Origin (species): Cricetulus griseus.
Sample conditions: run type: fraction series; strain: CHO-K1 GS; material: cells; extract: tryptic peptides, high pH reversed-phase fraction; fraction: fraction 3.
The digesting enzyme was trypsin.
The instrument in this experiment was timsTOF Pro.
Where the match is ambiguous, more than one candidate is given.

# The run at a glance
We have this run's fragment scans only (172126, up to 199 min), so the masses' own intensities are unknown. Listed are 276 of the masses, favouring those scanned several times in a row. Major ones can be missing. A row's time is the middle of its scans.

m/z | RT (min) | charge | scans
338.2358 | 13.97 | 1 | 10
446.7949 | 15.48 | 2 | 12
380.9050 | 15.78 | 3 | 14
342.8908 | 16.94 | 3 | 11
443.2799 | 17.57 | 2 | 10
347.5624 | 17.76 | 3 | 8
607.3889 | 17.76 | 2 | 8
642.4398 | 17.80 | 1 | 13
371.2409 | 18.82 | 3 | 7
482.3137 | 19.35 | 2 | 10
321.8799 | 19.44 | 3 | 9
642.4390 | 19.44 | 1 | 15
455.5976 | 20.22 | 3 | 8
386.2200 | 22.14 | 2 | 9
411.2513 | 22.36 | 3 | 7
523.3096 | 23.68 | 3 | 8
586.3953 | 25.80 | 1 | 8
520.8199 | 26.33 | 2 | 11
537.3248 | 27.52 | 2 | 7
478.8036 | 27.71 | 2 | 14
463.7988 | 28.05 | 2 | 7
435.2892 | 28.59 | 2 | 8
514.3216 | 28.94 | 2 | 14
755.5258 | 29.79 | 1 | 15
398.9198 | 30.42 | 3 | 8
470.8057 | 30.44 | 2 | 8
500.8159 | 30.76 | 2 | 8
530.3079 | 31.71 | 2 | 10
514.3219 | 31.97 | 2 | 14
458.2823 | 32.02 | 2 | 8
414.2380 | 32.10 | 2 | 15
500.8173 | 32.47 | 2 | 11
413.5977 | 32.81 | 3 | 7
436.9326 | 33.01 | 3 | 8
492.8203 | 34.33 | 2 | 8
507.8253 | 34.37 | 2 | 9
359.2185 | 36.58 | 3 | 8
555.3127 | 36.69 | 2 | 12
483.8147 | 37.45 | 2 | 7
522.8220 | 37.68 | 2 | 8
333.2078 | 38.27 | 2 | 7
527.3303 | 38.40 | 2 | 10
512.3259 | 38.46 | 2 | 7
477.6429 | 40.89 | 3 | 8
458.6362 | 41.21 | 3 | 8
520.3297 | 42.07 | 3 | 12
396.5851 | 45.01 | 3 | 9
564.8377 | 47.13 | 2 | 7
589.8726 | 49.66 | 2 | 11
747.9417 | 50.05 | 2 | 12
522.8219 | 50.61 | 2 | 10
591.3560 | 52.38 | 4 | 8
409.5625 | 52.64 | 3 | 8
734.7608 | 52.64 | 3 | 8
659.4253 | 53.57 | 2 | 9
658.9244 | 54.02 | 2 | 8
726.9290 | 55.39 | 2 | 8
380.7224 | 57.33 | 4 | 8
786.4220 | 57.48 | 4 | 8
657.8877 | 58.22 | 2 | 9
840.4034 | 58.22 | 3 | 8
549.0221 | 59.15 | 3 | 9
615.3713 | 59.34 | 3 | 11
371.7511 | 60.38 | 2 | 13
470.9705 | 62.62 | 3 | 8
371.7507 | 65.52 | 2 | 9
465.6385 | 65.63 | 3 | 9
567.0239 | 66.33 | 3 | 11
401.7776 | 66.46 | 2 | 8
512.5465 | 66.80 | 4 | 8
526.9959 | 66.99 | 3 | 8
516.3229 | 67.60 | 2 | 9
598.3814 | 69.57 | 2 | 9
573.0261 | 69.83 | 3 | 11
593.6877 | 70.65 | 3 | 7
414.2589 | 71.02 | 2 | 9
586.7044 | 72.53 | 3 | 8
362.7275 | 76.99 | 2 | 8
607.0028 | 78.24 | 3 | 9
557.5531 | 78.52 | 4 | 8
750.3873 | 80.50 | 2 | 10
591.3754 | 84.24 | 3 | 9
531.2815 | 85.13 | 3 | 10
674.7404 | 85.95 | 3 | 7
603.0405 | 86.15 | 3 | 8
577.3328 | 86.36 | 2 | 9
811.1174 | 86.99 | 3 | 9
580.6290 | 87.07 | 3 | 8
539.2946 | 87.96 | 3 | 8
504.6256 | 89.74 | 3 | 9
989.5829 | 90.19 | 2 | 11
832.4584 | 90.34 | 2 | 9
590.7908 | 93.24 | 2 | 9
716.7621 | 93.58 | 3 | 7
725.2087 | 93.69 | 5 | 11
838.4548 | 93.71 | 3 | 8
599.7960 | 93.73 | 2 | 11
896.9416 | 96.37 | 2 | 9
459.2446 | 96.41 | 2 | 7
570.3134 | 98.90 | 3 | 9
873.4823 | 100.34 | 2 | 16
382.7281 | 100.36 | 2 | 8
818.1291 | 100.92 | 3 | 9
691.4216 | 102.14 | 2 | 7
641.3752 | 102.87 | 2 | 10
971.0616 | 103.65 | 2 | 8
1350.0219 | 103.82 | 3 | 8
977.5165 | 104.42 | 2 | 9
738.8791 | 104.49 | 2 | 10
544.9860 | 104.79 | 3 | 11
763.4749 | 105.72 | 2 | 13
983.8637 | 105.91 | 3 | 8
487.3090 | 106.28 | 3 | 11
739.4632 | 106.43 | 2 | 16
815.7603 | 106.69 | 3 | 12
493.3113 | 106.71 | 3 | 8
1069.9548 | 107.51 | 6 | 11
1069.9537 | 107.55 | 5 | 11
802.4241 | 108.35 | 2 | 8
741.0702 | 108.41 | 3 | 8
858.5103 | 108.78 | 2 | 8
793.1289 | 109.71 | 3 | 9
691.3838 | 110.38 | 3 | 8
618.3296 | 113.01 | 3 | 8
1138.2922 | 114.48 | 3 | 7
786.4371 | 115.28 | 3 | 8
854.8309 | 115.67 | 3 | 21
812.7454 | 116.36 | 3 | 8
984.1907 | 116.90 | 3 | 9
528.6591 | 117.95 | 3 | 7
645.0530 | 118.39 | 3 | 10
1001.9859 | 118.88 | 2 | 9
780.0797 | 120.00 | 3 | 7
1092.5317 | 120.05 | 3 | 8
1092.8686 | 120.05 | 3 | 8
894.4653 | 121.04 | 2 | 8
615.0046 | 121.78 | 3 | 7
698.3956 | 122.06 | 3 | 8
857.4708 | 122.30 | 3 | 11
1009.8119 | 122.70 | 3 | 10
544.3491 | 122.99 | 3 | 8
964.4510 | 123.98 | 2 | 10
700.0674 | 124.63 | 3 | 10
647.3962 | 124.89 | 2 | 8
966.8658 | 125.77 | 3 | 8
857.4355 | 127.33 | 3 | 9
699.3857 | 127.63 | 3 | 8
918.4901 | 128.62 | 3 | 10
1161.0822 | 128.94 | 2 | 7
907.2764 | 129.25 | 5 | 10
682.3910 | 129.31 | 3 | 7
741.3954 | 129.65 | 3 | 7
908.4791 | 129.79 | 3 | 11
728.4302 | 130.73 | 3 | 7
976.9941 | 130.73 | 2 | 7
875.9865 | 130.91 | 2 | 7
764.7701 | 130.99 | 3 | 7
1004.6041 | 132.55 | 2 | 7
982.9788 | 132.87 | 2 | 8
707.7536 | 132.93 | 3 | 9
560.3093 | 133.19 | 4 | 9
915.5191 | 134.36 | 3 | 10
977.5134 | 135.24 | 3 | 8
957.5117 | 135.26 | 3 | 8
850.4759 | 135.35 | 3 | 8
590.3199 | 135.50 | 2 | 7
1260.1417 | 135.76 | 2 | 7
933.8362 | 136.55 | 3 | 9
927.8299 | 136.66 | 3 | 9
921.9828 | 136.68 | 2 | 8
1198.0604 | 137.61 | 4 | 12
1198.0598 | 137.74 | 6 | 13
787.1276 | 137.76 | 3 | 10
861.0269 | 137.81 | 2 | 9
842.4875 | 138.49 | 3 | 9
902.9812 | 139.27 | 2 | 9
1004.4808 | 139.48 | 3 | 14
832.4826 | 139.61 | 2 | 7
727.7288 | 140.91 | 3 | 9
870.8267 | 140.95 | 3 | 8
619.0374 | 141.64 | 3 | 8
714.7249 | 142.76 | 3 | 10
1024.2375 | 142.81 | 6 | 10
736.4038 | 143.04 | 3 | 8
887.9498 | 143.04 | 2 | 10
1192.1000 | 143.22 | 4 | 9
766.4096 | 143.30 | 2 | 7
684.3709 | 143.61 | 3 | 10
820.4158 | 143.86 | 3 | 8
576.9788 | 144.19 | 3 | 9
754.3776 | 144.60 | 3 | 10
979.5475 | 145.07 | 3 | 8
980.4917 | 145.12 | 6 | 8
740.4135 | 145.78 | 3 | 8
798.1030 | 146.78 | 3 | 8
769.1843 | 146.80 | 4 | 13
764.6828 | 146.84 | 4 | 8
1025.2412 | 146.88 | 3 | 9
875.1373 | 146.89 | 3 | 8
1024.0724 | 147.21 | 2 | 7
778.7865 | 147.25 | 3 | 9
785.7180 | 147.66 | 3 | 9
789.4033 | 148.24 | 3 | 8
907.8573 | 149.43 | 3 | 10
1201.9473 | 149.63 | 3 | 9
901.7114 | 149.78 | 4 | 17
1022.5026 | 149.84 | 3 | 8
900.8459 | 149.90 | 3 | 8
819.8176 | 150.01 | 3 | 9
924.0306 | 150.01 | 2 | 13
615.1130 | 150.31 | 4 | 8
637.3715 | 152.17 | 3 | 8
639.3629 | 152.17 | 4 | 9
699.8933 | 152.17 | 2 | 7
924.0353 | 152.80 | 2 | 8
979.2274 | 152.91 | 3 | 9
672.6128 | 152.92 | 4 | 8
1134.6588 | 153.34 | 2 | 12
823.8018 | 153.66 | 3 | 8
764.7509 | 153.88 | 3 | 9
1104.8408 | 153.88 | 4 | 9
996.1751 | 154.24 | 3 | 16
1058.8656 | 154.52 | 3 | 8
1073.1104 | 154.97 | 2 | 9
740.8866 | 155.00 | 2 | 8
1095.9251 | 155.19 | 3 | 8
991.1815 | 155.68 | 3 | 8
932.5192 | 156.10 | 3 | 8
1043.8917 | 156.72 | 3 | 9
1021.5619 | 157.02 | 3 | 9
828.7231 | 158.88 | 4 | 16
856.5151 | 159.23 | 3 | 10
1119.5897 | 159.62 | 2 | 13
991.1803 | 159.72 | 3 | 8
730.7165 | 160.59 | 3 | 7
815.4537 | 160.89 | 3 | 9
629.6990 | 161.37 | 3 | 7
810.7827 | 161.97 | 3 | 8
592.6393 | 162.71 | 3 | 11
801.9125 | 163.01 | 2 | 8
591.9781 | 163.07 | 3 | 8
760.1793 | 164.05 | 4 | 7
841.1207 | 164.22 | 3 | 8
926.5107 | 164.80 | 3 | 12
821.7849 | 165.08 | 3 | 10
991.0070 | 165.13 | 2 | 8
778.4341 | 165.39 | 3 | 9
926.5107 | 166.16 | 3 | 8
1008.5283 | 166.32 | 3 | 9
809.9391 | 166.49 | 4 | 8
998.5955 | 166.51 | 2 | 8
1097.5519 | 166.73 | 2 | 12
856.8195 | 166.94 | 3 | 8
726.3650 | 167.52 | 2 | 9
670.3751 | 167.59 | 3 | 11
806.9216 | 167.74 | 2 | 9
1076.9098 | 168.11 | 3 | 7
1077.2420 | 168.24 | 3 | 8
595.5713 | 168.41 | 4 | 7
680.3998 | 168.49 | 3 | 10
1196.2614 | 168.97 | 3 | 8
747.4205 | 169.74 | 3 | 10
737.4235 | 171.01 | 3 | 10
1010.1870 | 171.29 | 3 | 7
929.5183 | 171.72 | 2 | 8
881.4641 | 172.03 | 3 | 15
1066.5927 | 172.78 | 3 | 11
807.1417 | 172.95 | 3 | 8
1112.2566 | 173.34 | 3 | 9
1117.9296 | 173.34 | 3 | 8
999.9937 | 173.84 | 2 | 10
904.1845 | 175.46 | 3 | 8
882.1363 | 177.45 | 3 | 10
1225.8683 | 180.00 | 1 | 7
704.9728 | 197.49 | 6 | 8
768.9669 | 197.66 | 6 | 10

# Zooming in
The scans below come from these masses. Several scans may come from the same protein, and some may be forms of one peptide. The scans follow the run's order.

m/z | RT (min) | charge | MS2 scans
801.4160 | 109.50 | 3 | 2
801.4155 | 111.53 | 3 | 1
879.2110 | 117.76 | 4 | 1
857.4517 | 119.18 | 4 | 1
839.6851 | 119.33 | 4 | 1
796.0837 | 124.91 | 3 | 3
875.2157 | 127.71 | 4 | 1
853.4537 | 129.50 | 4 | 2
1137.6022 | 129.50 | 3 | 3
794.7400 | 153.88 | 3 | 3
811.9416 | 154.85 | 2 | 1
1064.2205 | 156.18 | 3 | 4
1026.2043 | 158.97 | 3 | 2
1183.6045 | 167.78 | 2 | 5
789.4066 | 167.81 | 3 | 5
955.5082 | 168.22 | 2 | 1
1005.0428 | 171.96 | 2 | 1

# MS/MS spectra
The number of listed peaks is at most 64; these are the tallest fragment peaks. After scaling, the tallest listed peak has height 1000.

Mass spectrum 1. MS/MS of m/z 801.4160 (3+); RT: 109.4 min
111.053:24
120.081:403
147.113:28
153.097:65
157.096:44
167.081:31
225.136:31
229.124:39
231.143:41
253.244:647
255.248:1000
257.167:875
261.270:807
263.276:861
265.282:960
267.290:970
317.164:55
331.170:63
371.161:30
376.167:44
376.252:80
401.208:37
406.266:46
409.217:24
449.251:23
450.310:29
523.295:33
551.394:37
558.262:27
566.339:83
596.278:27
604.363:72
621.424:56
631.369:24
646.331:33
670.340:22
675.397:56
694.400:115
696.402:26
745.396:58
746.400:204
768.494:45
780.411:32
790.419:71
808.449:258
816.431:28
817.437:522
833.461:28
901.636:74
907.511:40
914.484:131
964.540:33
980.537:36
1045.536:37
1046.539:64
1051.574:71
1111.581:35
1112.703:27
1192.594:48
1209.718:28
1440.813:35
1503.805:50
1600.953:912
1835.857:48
Fragment assignments: b6 at 817.44; imm. F at 120.08; y4 at 808.45; b5 at 746.40; b7 at 914.48; y3 at 694.40; y2 at 566.34; b1 at 376.25; b9 at 1192.59; y5 at 907.51; b8 at 1045.54; y7 at 1111.58; y6 at 964.54; b4 at 631.37
Leading candidate: [TMTpro]-APSADAPMFVM[Oxidation]GVNQDK[TMTpro]
Probability: 0.99
Protein: Glyceraldehyde-3-phosphate dehydrogenase (GAPDH, P17244)

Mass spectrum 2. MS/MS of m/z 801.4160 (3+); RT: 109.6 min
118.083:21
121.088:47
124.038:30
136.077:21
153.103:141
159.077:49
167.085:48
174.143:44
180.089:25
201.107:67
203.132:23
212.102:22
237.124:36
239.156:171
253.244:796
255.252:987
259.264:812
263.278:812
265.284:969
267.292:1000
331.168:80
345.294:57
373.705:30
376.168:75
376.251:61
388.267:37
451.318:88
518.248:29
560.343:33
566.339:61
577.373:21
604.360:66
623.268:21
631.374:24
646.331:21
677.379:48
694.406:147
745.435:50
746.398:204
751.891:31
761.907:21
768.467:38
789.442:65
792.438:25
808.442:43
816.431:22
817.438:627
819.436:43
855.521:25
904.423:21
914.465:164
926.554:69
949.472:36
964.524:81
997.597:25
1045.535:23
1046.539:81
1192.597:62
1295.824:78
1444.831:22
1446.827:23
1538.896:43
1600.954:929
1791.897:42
The same precursor as scan 1 and at about the same time. Recurring here: scan 1's b5, b6, b8, b9, y2, y3, y4 and y6.
Fragment assignments: b6 at 817.44; b5 at 746.40; y3 at 694.41; y1 at 451.32; y6 at 964.52; a6 at 789.44; b9 at 1192.60; b1 at 376.25; y2 at 566.34; y3-NH3 at 677.38; y4 at 808.44; b3 at 560.34; b4 at 631.37; b8 at 1045.54
Leading candidate: [TMTpro]-APSADAPMFVM[Oxidation]GVNQDK[TMTpro]
Probability: 0.99
Protein: Glyceraldehyde-3-phosphate dehydrogenase (GAPDH, P17244)

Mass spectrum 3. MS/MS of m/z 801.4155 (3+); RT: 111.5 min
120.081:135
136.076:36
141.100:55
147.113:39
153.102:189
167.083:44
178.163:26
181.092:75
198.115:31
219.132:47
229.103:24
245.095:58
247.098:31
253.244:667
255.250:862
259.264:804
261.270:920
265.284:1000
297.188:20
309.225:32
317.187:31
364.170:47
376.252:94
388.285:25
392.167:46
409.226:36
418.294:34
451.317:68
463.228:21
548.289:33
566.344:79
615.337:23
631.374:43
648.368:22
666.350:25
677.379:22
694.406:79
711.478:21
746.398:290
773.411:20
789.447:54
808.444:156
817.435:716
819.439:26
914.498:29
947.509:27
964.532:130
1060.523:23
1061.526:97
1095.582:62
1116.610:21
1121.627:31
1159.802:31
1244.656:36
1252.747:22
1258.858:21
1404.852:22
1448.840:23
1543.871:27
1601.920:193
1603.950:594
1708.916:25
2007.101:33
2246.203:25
The same precursor as scan 1, but 2 min later. A modification may sit on another residue here, which would move the fragments between the two sites. Recurring here: that scan's b4, b5, b6, b7, y2, y3, y4 and y6.
Fragment assignments: b6 at 817.44; b5 at 746.40; y4 at 808.44; imm. F at 120.08; y6 at 964.53; b8 at 1061.53; b1 at 376.25; y3 at 694.41; y2 at 566.34; y1 at 451.32; y7 at 1095.58; b4 at 631.37; y7++ at 548.29; b7 at 914.50; y6-NH3 at 947.51; y3-NH3 at 677.38
Leading candidate: [TMTpro]-APSADAPM[Oxidation]FVMGVNQDK[TMTpro]
Probability: 0.98
Protein: Glyceraldehyde-3-phosphate dehydrogenase (GAPDH, P17244)

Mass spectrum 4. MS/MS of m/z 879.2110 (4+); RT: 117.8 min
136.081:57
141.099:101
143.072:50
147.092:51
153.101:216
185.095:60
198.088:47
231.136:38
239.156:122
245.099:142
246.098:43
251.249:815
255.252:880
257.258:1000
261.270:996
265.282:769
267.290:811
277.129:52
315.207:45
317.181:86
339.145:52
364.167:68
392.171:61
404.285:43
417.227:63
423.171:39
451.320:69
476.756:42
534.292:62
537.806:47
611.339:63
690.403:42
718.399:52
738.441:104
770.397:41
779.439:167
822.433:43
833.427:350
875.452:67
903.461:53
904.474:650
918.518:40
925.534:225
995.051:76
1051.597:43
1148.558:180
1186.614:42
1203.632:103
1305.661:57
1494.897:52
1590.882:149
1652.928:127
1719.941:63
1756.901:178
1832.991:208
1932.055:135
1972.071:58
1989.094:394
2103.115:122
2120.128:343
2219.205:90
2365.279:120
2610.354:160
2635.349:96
Fragment assignments: b7 at 904.47; y12 at 1989.09; b6 at 833.43; y13 at 2120.13; y10 at 1832.99; b9 at 1148.56; y17 at 2610.35; y8 at 1590.88; y11 at 1932.06; y13-NH3 at 2103.12; y7++ at 738.44; y14 at 2219.21; y12++ at 995.05; y1 at 451.32; y12-NH3 at 1972.07; y17++ at 1305.66; b5 at 718.40
Leading candidate: [TMTpro]-SAPSADAPM[Oxidation]FVMGVNQDK[TMTpro]YDNSLK[TMTpro]
Probability: 0.80
Not ruled out: [TMTpro]-SAPSADAP[Oxidation]MFVMGVNQDK[TMTpro]YDNSLK[TMTpro] (0.20)
The fragments leave the site open.
Protein: Glyceraldehyde-3-phosphate dehydrogenase (GAPDH, P17244)

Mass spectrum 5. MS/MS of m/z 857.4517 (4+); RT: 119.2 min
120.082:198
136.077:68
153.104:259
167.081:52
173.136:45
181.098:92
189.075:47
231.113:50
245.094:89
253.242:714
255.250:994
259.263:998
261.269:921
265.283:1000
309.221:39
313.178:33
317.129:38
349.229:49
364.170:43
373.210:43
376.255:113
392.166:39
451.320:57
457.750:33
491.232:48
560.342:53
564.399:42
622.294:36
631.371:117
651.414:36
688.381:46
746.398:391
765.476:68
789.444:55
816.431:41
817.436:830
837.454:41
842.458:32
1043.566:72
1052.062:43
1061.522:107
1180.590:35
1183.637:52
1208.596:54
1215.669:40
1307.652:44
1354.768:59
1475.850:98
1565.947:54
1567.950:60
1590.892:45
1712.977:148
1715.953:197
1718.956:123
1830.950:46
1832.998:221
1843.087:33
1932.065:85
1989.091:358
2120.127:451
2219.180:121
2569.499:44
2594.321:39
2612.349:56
Compared with scan 1, the neutral mass is about 1024.55 Da heavier. Shared peaks include that scan's b1, b4, b5 and b6. Shifted by that mass: that scan's y2 to 1590.89 (y8 here), y3 to 1718.96 (y9 here), y4 to 1833.00 (y10 here), y5 to 1932.07 (y11 here), y6 to 1989.09 (y12 here).
Fragment assignments: b6 at 817.44; y13 at 2120.13; b5 at 746.40; y12 at 1989.09; y10 at 1833.00; imm. F at 120.08; y9 at 1718.96; y14 at 2219.18; b4 at 631.37; b1 at 376.26; b8 at 1061.52; y7 at 1475.85; y11 at 1932.07; y6 at 1043.57; y4 at 765.48; imm. Y at 136.08; y1 at 451.32; a6 at 789.44; b9 at 1208.60; b3 at 560.34; y15++ at 1183.64; internal-PM[Oxidation]FV at 491.23; y8 at 1590.89; b10 at 1307.65; y13-NH3++ at 1052.06; y2 at 564.40; internal-PM[Oxidation]F at 392.17; a9 at 1180.59
Leading candidate: [TMTpro]-APSADAPM[Oxidation]FVMGVNQDK[TMTpro]YDNSLK[TMTpro]
Probability: 0.95
Protein: Glyceraldehyde-3-phosphate dehydrogenase (GAPDH, P17244)

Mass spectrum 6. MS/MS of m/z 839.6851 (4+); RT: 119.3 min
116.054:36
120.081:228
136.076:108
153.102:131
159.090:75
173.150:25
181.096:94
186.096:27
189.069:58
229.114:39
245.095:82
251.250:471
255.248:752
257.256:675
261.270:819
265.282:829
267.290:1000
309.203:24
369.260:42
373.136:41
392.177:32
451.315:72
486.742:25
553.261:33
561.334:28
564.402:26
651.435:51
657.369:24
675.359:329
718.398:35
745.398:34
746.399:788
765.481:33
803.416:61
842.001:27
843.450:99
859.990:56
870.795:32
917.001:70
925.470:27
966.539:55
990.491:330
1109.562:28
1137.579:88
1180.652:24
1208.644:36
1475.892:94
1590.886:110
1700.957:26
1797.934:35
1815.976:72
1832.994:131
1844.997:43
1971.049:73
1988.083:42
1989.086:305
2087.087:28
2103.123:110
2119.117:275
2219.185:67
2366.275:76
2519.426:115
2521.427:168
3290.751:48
Relative to scan 5, the neutral mass is about 71.07 Da lighter. The peaks in common include scan 5's y1, y2, y4, y8, y10, y12 and y14.
Fragment assignments: b5 at 746.40; b7 at 990.49; b4 at 675.36; y12 at 1989.09; imm. F at 120.08; y10 at 1832.99; y13-NH3 at 2103.12; y8 at 1590.89; imm. Y at 136.08; b6 at 843.45; y7 at 1475.89; b8 at 1137.58; y15 at 2366.28; y12-H2O at 1971.05; y10-NH3 at 1815.98; y1 at 451.32; y10++ at 917.00; y14 at 2219.19; y9++ at 859.99; y11++ at 966.54; y3 at 651.44; y4 at 765.48; y17+++ at 870.80; a8 at 1109.56; y2 at 564.40; y9-H2O at 1700.96
Leading candidate: [TMTpro]-PSADAPM[Oxidation]FVMGVNQDK[TMTpro]YDNSLK[TMTpro]
Probability: 0.90
Protein: Glyceraldehyde-3-phosphate dehydrogenase (GAPDH, P17244)

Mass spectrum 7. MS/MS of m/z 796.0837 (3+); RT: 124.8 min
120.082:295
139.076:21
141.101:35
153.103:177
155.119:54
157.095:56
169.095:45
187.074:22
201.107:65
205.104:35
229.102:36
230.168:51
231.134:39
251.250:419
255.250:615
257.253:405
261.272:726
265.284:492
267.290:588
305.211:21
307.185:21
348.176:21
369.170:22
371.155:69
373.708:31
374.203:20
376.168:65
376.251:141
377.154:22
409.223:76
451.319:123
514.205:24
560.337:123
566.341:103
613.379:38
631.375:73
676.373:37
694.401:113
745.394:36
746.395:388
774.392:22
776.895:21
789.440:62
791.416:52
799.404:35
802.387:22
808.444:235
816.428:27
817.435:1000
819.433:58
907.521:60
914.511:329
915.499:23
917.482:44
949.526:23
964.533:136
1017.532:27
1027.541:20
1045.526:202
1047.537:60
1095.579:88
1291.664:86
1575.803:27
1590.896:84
Compared with scan 3, the neutral mass is about 16.00 Da lighter. The peaks in common include scan 3's b5, b6, y1, y2, y3, y4, y6 and y7. Shifted by that mass: scan 3's b8 to 1045.53.
Fragment assignments: b6 at 817.44; b5 at 746.40; imm. F at 120.08; y4 at 808.44; b8 at 1045.53; b1 at 376.25; y6 at 964.53; y1 at 451.32; b3 at 560.34; y3 at 694.40; y2 at 566.34; y7 at 1095.58; b10 at 1291.66; b4 at 631.38; internal-PSAD at 371.16; internal-PMF at 376.17; a6 at 789.44; y5 at 907.52; y4-NH3 at 791.42; a8 at 1017.53; tag ion at 305.21; y11-NH3++ at 776.90
Leading candidate: [TMTpro]-APSADAPMFVMGVNQDK[TMTpro]
Probability: 0.99
Protein: Glyceraldehyde-3-phosphate dehydrogenase (GAPDH, P17244)

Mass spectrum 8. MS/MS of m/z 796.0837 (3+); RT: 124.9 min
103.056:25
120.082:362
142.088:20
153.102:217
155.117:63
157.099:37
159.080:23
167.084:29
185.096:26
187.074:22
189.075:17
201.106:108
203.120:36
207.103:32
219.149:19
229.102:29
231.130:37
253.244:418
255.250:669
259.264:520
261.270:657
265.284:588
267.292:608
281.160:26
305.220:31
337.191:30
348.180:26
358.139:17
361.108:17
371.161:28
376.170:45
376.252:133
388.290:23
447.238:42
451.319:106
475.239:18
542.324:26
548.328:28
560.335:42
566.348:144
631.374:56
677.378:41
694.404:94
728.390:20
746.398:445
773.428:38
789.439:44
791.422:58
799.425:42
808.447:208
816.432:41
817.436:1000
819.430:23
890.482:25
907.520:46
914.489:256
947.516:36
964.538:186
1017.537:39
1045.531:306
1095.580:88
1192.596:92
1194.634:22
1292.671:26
Same precursor as scan 7 and at about the same time. Recurring here: scan 7's b8, y1, y2, y3, y4, y5, y6 and y7.
Fragment assignments: b6 at 817.44; b5 at 746.40; imm. F at 120.08; b8 at 1045.53; b7 at 914.49; y4 at 808.45; y6 at 964.54; y2 at 566.35; b1 at 376.25; internal-PM-CO at 201.11; y1 at 451.32; y3 at 694.40; b9 at 1192.60; y7 at 1095.58; y4-NH3 at 791.42; b4 at 631.37; y5 at 907.52; internal-PMF at 376.17; a6 at 789.44; b6-H2O at 799.43; b3 at 560.34; y3-NH3 at 677.38; a8 at 1017.54; y6-NH3 at 947.52; internal-PM at 229.10; b3-H2O at 542.32; y5-NH3 at 890.48; y8 at 1194.63; b5-H2O at 728.39; internal-PMFV at 475.24
Leading candidate: [TMTpro]-APSADAPMFVMGVNQDK[TMTpro]
Probability: 0.99
Protein: Glyceraldehyde-3-phosphate dehydrogenase (GAPDH, P17244)

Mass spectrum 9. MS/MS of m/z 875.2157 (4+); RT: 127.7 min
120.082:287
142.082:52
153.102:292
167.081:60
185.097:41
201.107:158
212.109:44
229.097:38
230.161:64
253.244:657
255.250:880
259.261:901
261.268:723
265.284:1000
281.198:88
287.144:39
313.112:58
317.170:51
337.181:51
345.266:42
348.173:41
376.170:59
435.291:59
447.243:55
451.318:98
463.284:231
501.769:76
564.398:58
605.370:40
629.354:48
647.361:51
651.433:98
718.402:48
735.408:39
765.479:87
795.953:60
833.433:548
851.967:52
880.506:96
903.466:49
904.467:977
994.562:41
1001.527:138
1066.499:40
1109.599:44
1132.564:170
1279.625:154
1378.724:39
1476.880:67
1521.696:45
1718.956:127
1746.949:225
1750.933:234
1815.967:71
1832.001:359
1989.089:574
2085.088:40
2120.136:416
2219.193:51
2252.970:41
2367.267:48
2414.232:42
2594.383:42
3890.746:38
Against scan 5, the neutral mass is about 71.06 Da heavier. Recurring here: that scan's y1, y2, y4, y9, y12, y13 and y14. Shifted by that mass: that scan's b8 to 1132.56 (b9 here), b9 to 1279.63 (b10 here).
Fragment assignments: b7 at 904.47; y12 at 1989.09; b6 at 833.43; y13 at 2120.14; imm. F at 120.08; b2 at 463.28; b9 at 1132.56; b10 at 1279.63; b8 at 1001.53; y9 at 1718.96; y3 at 651.43; y1 at 451.32; y5 at 880.51; y4 at 765.48; y10-NH3 at 1815.97; y8++ at 795.95; a2 at 435.29; internal-PMF at 376.17; y2 at 564.40; y14 at 2219.19; b4 at 647.36; b5 at 718.40; b4-H2O at 629.35; y17 at 2594.38
Leading candidate: [TMTpro]-SAPSADAPMFVMGVNQDK[TMTpro]YDNSLK[TMTpro]
Probability: 0.99
Protein: Glyceraldehyde-3-phosphate dehydrogenase (GAPDH, P17244)

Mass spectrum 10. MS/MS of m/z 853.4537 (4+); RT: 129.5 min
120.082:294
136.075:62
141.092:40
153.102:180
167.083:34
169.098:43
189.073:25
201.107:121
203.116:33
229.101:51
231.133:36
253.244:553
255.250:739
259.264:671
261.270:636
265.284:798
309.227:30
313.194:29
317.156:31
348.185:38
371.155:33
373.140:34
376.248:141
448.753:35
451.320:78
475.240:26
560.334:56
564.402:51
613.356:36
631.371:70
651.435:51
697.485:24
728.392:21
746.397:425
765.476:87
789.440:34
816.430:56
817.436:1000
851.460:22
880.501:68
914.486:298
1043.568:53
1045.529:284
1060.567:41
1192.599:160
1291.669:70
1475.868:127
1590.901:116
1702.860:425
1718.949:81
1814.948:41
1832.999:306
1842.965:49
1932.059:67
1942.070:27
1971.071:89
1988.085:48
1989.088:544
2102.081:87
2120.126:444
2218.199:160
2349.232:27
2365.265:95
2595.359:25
Relative to scan 5, this peptide measures about 15.99 Da lighter. Recurring here: that scan's y6, y7, y8, y9, y10, y11, y12 and y13. Moved by the same mass: scan 5's b8 to 1045.53, b9 to 1192.60, b10 to 1291.67.
Fragment assignments: b6 at 817.44; y12 at 1989.09; y13 at 2120.13; b5 at 746.40; y10 at 1833.00; b7 at 914.49; imm. F at 120.08; b8 at 1045.53; b9 at 1192.60; b1 at 376.25; y7 at 1475.87; internal-PM-CO at 201.11; y8 at 1590.90; y12-H2O at 1971.07; y4 at 765.48; y9 at 1718.95; y1 at 451.32; b4 at 631.37; b10 at 1291.67; y5 at 880.50; y11 at 1932.06; imm. Y at 136.08; b3 at 560.33; y6 at 1043.57; y2 at 564.40; internal-PM at 229.10; y3 at 651.44; internal-AP at 169.10; y13++ at 1060.57; b4-H2O at 613.36; a6 at 789.44; internal-PSAD at 371.16; y15-NH3 at 2349.23; internal-PMFV at 475.24; y9-NH3++ at 851.46; b5-H2O at 728.39
Leading candidate: [TMTpro]-APSADAPMFVMGVNQDK[TMTpro]YDNSLK[TMTpro]
Probability: 0.99
Protein: Glyceraldehyde-3-phosphate dehydrogenase (GAPDH, P17244)

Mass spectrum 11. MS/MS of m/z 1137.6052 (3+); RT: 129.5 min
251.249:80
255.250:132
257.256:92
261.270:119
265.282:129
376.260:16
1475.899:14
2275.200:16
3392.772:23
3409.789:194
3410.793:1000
Fragment assignments: precursor at 3410.79; y7 at 1475.90
Leading candidate: [TMTpro]-APSADAPMFVMGVNQDK[TMTpro]YDNSLK[TMTpro]
Probability: 0.60
Not ruled out: [TMTpro]-AEPAGPETTEAK[TMTpro]ALFDRVAC[Carbamidomethyl]QGEVVR picked at isotope +1 (0.15)
Different peptides fit this precursor.
Protein: Glyceraldehyde-3-phosphate dehydrogenase (GAPDH, P17244), if the peptide is right

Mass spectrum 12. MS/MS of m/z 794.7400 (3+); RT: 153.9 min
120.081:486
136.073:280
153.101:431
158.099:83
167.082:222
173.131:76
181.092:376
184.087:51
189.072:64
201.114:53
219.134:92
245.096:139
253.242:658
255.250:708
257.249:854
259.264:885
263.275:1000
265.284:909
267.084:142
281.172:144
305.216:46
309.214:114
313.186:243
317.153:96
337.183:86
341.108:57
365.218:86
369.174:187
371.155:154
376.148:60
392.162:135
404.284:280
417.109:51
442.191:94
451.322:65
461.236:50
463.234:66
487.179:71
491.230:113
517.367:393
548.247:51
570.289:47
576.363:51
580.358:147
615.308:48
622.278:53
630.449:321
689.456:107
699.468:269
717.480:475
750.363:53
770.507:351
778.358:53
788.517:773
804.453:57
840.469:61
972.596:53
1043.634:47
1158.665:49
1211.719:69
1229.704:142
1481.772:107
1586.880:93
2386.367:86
Fragment assignments: b5 at 788.52; imm. F at 120.08; b4 at 717.48; b2 at 517.37; b5-H2O at 770.51; b3 at 630.45; b1 at 404.28; b4-H2O at 699.47; internal-PSAD at 371.16; b10 at 1229.70; internal-PM[Oxidation]F at 392.16; internal-PM[Oxidation]FV at 491.23; internal-PSADA at 442.19; y3 at 376.15; b7 at 972.60; b9 at 1158.67; b8 at 1043.63; tag ion at 305.22
Leading candidate: [TMTpro]-VIISAPSADAPM[Oxidation]FVMGVNQD
Probability: 0.60
Not ruled out: [TMTpro]-VIISAPSADAPMFVM[Oxidation]GVNQD (0.30); [TMTpro]-VIISAPSADAP[Oxidation]MFVMGVNQD (0.05)
The fragments leave the site open.
Protein: Glyceraldehyde-3-phosphate dehydrogenase (GAPDH, P17244)

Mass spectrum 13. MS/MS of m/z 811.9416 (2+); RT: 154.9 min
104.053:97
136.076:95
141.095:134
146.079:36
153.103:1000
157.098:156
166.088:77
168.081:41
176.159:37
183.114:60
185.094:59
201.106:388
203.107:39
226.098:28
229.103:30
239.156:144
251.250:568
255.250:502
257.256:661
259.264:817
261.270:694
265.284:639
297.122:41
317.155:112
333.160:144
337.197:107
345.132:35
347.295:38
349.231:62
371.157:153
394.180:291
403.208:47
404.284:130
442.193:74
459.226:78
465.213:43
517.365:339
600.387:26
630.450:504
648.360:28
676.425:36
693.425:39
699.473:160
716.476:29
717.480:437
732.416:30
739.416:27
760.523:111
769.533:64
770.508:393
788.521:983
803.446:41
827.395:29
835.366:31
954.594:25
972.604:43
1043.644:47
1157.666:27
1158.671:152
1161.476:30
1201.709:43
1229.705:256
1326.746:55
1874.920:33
Fragment assignments: b5 at 788.52; b3 at 630.45; b4 at 717.48; b5-H2O at 770.51; b2 at 517.37; y3 at 394.18; b10 at 1229.71; b4-H2O at 699.47; internal-PSAD at 371.16; b9 at 1158.67; b1 at 404.28; a5 at 760.52; imm. M at 104.05; y1 at 166.09; internal-PSADA at 442.19; b11 at 1326.75; b8 at 1043.64; y4 at 465.21; b7 at 972.60; a10 at 1201.71; y2 at 297.12; y8 at 835.37; b7-H2O at 954.59
Leading candidate: [TMTpro]-VIISAPSADAPMF
Probability: 0.70
Not ruled out: [TMTpro]-VILSAPSADAPMF (0.25)
Leucine and isoleucine cannot be told apart here.
Protein: Glyceraldehyde-3-phosphate dehydrogenase (GAPDH, P17244)

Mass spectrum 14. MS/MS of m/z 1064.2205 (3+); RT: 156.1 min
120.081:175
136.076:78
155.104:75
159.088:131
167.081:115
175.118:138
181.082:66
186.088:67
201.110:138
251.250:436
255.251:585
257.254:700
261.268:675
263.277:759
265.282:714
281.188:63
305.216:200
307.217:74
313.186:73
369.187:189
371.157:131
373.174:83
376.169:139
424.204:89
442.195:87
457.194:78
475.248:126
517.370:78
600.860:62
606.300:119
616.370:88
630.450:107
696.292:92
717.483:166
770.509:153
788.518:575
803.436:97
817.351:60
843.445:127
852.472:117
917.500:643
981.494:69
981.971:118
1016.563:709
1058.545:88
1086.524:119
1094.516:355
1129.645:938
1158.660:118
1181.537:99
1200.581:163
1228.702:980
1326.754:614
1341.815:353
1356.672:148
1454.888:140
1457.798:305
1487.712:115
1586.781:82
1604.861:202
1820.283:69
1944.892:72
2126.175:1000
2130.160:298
Fragment assignments: b11 at 1326.75; b5 at 788.52; b12 at 1457.80; b13 at 1604.86; tag ion at 305.22; imm. F at 120.08; b4 at 717.48; y7 at 1200.58; b5-H2O at 770.51; y9 at 1356.67; internal-PMF at 376.17; internal-PSAD at 371.16; y4 at 843.45; b9 at 1158.66; y10 at 1487.71; b3 at 630.45; precursor-NH3+++ at 1058.55; internal-PSADA at 442.20; y11 at 1586.78; imm. Y at 136.08; b2 at 517.37; y14-NH3 at 1944.89
Leading candidate: [TMTpro]-VIISAPSADAPMFVMGVNQDK[TMTpro]YDN
Probability: 0.98
Protein: Glyceraldehyde-3-phosphate dehydrogenase (GAPDH, P17244)

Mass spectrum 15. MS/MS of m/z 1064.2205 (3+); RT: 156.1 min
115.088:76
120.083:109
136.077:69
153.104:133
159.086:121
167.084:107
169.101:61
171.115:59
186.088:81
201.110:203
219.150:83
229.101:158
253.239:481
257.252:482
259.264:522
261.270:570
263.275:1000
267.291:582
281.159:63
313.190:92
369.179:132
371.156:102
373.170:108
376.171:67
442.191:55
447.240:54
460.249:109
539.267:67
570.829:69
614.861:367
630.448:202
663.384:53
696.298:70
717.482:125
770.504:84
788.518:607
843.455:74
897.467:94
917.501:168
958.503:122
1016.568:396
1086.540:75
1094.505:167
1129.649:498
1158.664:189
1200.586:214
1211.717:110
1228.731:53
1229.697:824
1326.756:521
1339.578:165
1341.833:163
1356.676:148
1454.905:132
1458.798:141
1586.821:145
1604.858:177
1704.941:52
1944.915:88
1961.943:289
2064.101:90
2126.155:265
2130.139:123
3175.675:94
Same precursor as scan 14 and at about the same time. Shared peaks include that scan's b4, b5, b9, b11, b13, y4, y7 and y9.
Fragment assignments: b10 at 1229.70; b5 at 788.52; b11 at 1326.76; y14 at 1961.94; y7 at 1200.59; b3 at 630.45; b9 at 1158.66; b13 at 1604.86; y9 at 1356.68; b4 at 717.48; imm. F at 120.08; internal-PSAD at 371.16; y14-NH3 at 1944.92; b5-H2O at 770.50; y6 at 1086.54; y4 at 843.46; imm. Y at 136.08; internal-PMF at 376.17; internal-PSADA at 442.19
Leading candidate: [TMTpro]-VIISAPSADAPMFVMGVNQDK[TMTpro]YDN
Probability: 0.90
Protein: Glyceraldehyde-3-phosphate dehydrogenase (GAPDH, P17244)

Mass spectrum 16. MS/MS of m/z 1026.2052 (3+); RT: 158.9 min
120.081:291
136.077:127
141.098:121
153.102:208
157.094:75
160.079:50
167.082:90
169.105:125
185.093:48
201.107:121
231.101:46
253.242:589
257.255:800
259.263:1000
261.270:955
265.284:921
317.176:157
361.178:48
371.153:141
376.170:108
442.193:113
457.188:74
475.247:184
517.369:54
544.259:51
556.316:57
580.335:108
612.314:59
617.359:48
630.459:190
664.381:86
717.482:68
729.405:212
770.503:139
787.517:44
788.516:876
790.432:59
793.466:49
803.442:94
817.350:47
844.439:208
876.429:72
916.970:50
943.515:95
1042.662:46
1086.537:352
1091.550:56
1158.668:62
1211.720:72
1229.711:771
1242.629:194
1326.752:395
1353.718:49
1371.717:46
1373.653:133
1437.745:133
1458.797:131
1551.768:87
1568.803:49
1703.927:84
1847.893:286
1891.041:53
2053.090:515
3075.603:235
Compared with scan 14, the neutral mass is about 114.05 Da lighter. The peaks in common include that scan's b2, b3, b4, b5, b9 and b11. Shifted by that mass: scan 14's y4 to 729.41 (y3 here), y7 to 1086.54 (y6 here), y9 to 1242.63 (y8 here), y10 to 1373.65 (y9 here).
Fragment assignments: b5 at 788.52; b10 at 1229.71; b11 at 1326.75; y6 at 1086.54; imm. F at 120.08; y13 at 1847.89; y3 at 729.41; y4 at 844.44; y8 at 1242.63; b3 at 630.46; internal-PSAD at 371.15; b5-H2O at 770.50; y9 at 1373.65; imm. Y at 136.08; internal-PSADA at 442.19; internal-PMF at 376.17; b14 at 1703.93; b4 at 717.48; b9 at 1158.67; internal-NQDK[TMTpro] at 790.43; b2 at 517.37
Leading candidate: [TMTpro]-VIISAPSADAPMFVMGVNQDK[TMTpro]YD
Probability: 0.99
Protein: Glyceraldehyde-3-phosphate dehydrogenase (GAPDH, P17244)

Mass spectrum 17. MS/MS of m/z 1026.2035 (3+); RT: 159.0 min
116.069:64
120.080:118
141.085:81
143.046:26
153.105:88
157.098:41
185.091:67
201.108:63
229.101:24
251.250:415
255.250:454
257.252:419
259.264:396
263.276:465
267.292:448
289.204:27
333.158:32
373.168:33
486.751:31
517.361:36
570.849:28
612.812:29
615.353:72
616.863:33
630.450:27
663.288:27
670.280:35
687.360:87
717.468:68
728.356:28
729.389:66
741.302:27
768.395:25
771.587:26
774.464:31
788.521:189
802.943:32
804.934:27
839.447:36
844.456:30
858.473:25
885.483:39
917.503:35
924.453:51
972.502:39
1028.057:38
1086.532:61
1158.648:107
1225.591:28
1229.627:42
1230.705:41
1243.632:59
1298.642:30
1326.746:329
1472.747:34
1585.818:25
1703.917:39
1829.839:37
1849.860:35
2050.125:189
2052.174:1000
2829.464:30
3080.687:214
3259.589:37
The same precursor as scan 16 and at about the same time. The peaks in common include that scan's b2, b3, b5, b9, b11, b14 and y6.
Fragment assignments: b11 at 1326.75; b5 at 788.52; imm. F at 120.08; b9 at 1158.65; y6 at 1086.53; y13++ at 924.45; y5 at 972.50; b14 at 1703.92; b2 at 517.36; y10 at 1472.75; y5++ at 486.75; y8-H2O++ at 612.81; y8-NH3 at 1225.59; y10-NH3++ at 728.36; b3 at 630.45
Leading candidate: [TMTpro]-VIISAPSADAPMFVMGVNQDK[TMTpro]YD
Probability: 0.90
Protein: Glyceraldehyde-3-phosphate dehydrogenase (GAPDH, P17244)

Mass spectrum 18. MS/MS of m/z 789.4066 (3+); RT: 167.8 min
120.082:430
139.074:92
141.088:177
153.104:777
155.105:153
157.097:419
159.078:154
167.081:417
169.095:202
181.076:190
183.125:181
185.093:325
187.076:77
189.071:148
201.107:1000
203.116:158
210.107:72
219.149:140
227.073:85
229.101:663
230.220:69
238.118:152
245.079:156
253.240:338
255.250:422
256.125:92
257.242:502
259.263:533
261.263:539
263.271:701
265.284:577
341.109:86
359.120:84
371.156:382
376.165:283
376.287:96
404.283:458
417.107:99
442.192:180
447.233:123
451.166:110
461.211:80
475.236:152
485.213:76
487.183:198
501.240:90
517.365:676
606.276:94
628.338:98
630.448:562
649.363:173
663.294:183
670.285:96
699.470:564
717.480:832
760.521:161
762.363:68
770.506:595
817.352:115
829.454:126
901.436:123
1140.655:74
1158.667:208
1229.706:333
Against scan 17, this peptide measures about 710.39 Da lighter. Recurring here: that scan's b2, b3 and b9.
Fragment assignments: b4 at 717.48; b2 at 517.37; b5-H2O at 770.51; b4-H2O at 699.47; b3 at 630.45; b1 at 404.28; imm. F at 120.08; internal-PSAD at 371.16; b10 at 1229.71; internal-PMF at 376.17; b9 at 1158.67; internal-PMFVMG at 663.29; internal-PSADA at 442.19; y2-NH3 at 245.08; internal-PMFV at 475.24; a1 at 376.29; internal-PMFVM at 606.28; y3-NH3 at 359.12; b9-H2O at 1140.66
Leading candidate: [TMTpro]-VIISAPSADAPMFVMGVNQD
Probability: 0.90
Protein: Glyceraldehyde-3-phosphate dehydrogenase (GAPDH, P17244)

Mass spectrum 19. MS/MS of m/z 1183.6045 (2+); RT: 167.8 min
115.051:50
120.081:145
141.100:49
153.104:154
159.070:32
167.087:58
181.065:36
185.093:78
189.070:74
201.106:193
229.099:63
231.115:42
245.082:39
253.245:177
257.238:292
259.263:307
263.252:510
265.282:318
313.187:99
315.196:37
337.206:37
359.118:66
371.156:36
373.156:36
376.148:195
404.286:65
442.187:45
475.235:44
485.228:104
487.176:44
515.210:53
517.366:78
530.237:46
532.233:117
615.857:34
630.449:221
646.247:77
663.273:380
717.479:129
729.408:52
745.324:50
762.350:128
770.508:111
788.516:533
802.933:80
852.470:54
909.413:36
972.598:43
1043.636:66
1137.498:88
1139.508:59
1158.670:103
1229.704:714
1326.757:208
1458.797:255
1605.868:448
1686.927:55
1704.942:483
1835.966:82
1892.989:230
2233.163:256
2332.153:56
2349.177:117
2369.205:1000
Same neutral mass as scan 18, in a different charge state and at about the same time. Recurring here: scan 18's b1, b2, b3, b4, b9 and b10.
Fragment assignments: b10 at 1229.70; b5 at 788.52; y6 at 663.27; b19 at 2233.16; b3 at 630.45; b11 at 1326.76; y3 at 376.15; imm. F at 120.08; b4 at 717.48; y7 at 762.35; y5 at 532.23; b5-H2O at 770.51; b9 at 1158.67; y10 at 1137.50; b2 at 517.37; y6-NH3 at 646.25; y3-NH3 at 359.12; b8 at 1043.64; b1 at 404.29; y5-NH3 at 515.21; y7-NH3 at 745.32; internal-PMFV at 475.24; b7 at 972.60; y8 at 909.41; internal-PSAD at 371.16
Leading candidate: [TMTpro]-VIISAPSADAPMFVMGVNQD
Probability: 0.99
Protein: Glyceraldehyde-3-phosphate dehydrogenase (GAPDH, P17244)

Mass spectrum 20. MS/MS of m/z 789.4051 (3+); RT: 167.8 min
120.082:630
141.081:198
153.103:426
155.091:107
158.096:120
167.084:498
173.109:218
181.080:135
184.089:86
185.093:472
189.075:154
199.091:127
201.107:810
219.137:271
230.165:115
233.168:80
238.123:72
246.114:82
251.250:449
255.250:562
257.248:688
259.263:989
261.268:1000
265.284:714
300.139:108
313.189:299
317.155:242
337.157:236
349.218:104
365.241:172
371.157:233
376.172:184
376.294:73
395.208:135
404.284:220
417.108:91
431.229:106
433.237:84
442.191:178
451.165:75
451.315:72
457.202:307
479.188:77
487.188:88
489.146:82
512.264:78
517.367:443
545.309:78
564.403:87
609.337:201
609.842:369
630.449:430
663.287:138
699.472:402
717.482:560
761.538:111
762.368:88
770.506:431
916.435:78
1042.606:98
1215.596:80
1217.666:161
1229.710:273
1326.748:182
The same neutral mass as scan 19, at another charge and at about the same time. The peaks in common include that scan's b1, b2, b3, b4, b10, b11 and y6.
Fragment assignments: imm. F at 120.08; b4 at 717.48; b2 at 517.37; b5-H2O at 770.51; b3 at 630.45; b4-H2O at 699.47; y4-H2O at 457.20; b10 at 1229.71; internal-PSAD at 371.16; b1 at 404.28; internal-PMF at 376.17; b11 at 1326.75; internal-PSADA at 442.19; y6 at 663.29; internal-APM at 300.14; a1 at 376.29
Leading candidate: [TMTpro]-VIISAPSADAPMFVMGVNQD
Probability: 0.85
Protein: Glyceraldehyde-3-phosphate dehydrogenase (GAPDH, P17244)

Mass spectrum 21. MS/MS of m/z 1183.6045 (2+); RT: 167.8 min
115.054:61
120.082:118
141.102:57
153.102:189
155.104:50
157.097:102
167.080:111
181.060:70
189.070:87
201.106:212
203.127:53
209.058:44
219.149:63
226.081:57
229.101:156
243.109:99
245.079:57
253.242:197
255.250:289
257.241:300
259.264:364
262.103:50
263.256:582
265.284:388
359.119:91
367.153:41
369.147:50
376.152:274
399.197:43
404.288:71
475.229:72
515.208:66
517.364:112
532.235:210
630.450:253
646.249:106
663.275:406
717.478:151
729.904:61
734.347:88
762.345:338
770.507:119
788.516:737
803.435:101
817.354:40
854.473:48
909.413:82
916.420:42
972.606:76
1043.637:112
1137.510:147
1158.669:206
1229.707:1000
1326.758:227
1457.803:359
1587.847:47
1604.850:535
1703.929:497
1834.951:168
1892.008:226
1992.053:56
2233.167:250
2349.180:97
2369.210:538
The same precursor as scan 19 and at about the same time. Recurring here: that scan's b11, b19, y3, y5, y6, y7, y8 and y10.
Fragment assignments: b10 at 1229.71; b5 at 788.52; b13 at 1604.85; b14 at 1703.93; y6 at 663.28; b12 at 1457.80; y7 at 762.35; y3 at 376.15; b3 at 630.45; b19 at 2233.17; b11 at 1326.76; b16 at 1892.01; internal-PM-CO at 201.11; y5 at 532.24; b9 at 1158.67; b15 at 1834.95; internal-PM at 229.10; b4 at 717.48; y10 at 1137.51; b5-H2O at 770.51; imm. F at 120.08; b2 at 517.36; b8 at 1043.64; y6-NH3 at 646.25; internal-GV at 157.10; internal-NQ at 243.11; y3-NH3 at 359.12; internal-MG at 189.07; y8 at 909.41; b7 at 972.61; b1 at 404.29; y5-NH3 at 515.21; y2-NH3 at 245.08; y2 at 262.10; internal-GVNQ at 399.20
Leading candidate: [TMTpro]-VIISAPSADAPMFVMGVNQD
Probability: 0.99
Protein: Glyceraldehyde-3-phosphate dehydrogenase (GAPDH, P17244)

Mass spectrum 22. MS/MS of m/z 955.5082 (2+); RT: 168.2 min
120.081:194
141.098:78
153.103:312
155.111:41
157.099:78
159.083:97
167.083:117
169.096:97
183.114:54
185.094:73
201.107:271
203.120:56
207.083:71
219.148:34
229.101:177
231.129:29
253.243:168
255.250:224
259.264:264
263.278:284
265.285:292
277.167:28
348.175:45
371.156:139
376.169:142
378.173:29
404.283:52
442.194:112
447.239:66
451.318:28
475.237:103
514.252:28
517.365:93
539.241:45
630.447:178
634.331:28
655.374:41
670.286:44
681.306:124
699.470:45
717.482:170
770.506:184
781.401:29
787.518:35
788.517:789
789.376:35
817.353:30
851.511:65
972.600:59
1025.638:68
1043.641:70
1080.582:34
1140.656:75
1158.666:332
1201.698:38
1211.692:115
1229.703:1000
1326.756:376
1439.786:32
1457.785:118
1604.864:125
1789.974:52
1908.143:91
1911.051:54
Against scan 20, this peptide measures about 456.19 Da lighter. Recurring here: that scan's b1, b2, b3, b4, b10 and b11.
Fragment assignments: b10 at 1229.70; b5 at 788.52; b11 at 1326.76; b9 at 1158.67; internal-PM-CO at 201.11; imm. F at 120.08; b5-H2O at 770.51; b3 at 630.45; internal-PM at 229.10; b4 at 717.48; internal-PMF at 376.17; internal-PSAD at 371.16; b13 at 1604.86; y6 at 681.31; b12 at 1457.79; b10-H2O at 1211.69; internal-PSADA at 442.19; internal-PMFV at 475.24; internal-AP at 169.10; b2 at 517.37; b9-H2O at 1140.66; b8 at 1043.64; b8-H2O at 1025.64; b7 at 972.60; b1 at 404.28; b4-H2O at 699.47; internal-PSADAP at 539.24; b12-H2O at 1439.79
Leading candidate: [TMTpro]-VIISAPSADAPMFVMG
Probability: 0.70
Not ruled out: [TMTpro]-VILSAPSADAPMFVMG (0.25)
Leucine and isoleucine cannot be told apart here.
Protein: Glyceraldehyde-3-phosphate dehydrogenase (GAPDH, P17244)

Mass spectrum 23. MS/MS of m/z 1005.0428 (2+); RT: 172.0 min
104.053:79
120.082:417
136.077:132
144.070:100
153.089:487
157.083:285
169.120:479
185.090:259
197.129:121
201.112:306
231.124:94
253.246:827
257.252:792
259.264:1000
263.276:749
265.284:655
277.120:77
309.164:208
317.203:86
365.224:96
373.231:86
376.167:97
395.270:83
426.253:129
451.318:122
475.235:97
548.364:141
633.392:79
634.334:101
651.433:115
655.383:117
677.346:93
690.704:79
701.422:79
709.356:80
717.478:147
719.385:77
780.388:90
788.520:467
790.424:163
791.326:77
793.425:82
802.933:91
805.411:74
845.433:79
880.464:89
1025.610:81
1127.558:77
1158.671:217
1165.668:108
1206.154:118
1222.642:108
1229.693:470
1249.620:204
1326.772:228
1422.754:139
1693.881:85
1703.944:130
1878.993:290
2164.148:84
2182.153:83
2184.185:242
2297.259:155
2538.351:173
Fragment assignments: b10 at 1229.69; b5 at 788.52; imm. F at 120.08; b11 at 1326.77; b9 at 1158.67; b4 at 717.48; b14 at 1703.94; y7 at 780.39; imm. M at 104.05
Leading candidate: [TMTpro]-VIISAPSADAPMFVMGV
Probability: 0.50
Not ruled out: [TMTpro]-VILSAPSADAPMFVMGV (0.20)
Leucine and isoleucine cannot be told apart here.
Protein: Glyceraldehyde-3-phosphate dehydrogenase (GAPDH, P17244), if the peptide is right

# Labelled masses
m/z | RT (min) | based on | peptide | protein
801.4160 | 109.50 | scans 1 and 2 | [TMTpro]-APSADAPMFVM[Oxidation]GVNQDK[TMTpro] | GAPDH
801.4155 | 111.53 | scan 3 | [TMTpro]-APSADAPM[Oxidation]FVMGVNQDK[TMTpro] | GAPDH
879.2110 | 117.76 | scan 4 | [TMTpro]-SAPSADAPM[Oxidation]FVMGVNQDK[TMTpro]YDNSLK[TMTpro] (site uncertain) | GAPDH
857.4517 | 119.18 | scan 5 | [TMTpro]-APSADAPM[Oxidation]FVMGVNQDK[TMTpro]YDNSLK[TMTpro] | GAPDH
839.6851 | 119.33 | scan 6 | [TMTpro]-PSADAPM[Oxidation]FVMGVNQDK[TMTpro]YDNSLK[TMTpro] | GAPDH
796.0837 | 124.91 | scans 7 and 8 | [TMTpro]-APSADAPMFVMGVNQDK[TMTpro] | GAPDH
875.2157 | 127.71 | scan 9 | [TMTpro]-SAPSADAPMFVMGVNQDK[TMTpro]YDNSLK[TMTpro] | GAPDH
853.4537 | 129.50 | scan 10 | [TMTpro]-APSADAPMFVMGVNQDK[TMTpro]YDNSLK[TMTpro] | GAPDH
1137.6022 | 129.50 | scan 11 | [TMTpro]-APSADAPMFVMGVNQDK[TMTpro]YDNSLK[TMTpro] (uncertain) | GAPDH, if the peptide is right
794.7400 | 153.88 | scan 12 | [TMTpro]-VIISAPSADAPM[Oxidation]FVMGVNQD (site uncertain) | GAPDH
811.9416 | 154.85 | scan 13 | [TMTpro]-VIISAPSADAPMF (I or L uncertain) | GAPDH
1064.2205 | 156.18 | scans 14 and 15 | [TMTpro]-VIISAPSADAPMFVMGVNQDK[TMTpro]YDN | GAPDH
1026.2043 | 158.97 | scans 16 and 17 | [TMTpro]-VIISAPSADAPMFVMGVNQDK[TMTpro]YD | GAPDH
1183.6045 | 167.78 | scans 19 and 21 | [TMTpro]-VIISAPSADAPMFVMGVNQD | GAPDH
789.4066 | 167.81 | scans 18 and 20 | [TMTpro]-VIISAPSADAPMFVMGVNQD | GAPDH
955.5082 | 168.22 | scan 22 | [TMTpro]-VIISAPSADAPMFVMG (I or L uncertain) | GAPDH
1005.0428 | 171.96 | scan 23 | [TMTpro]-VIISAPSADAPMFVMGV (only a guess) | GAPDH, if the peptide is right

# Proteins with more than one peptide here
- Scans 1, 2, 3, 4, 5, 6, 7, 8, 9, 10, 12, 13, 14, 15, 16, 17, 18, 19, 20, 21 and 22: 9 peptides of Glyceraldehyde-3-phosphate dehydrogenase (GAPDH, P17244). These scans cover residues 117-143 of its 333 residues. Scans 11 and 23 may belong here too.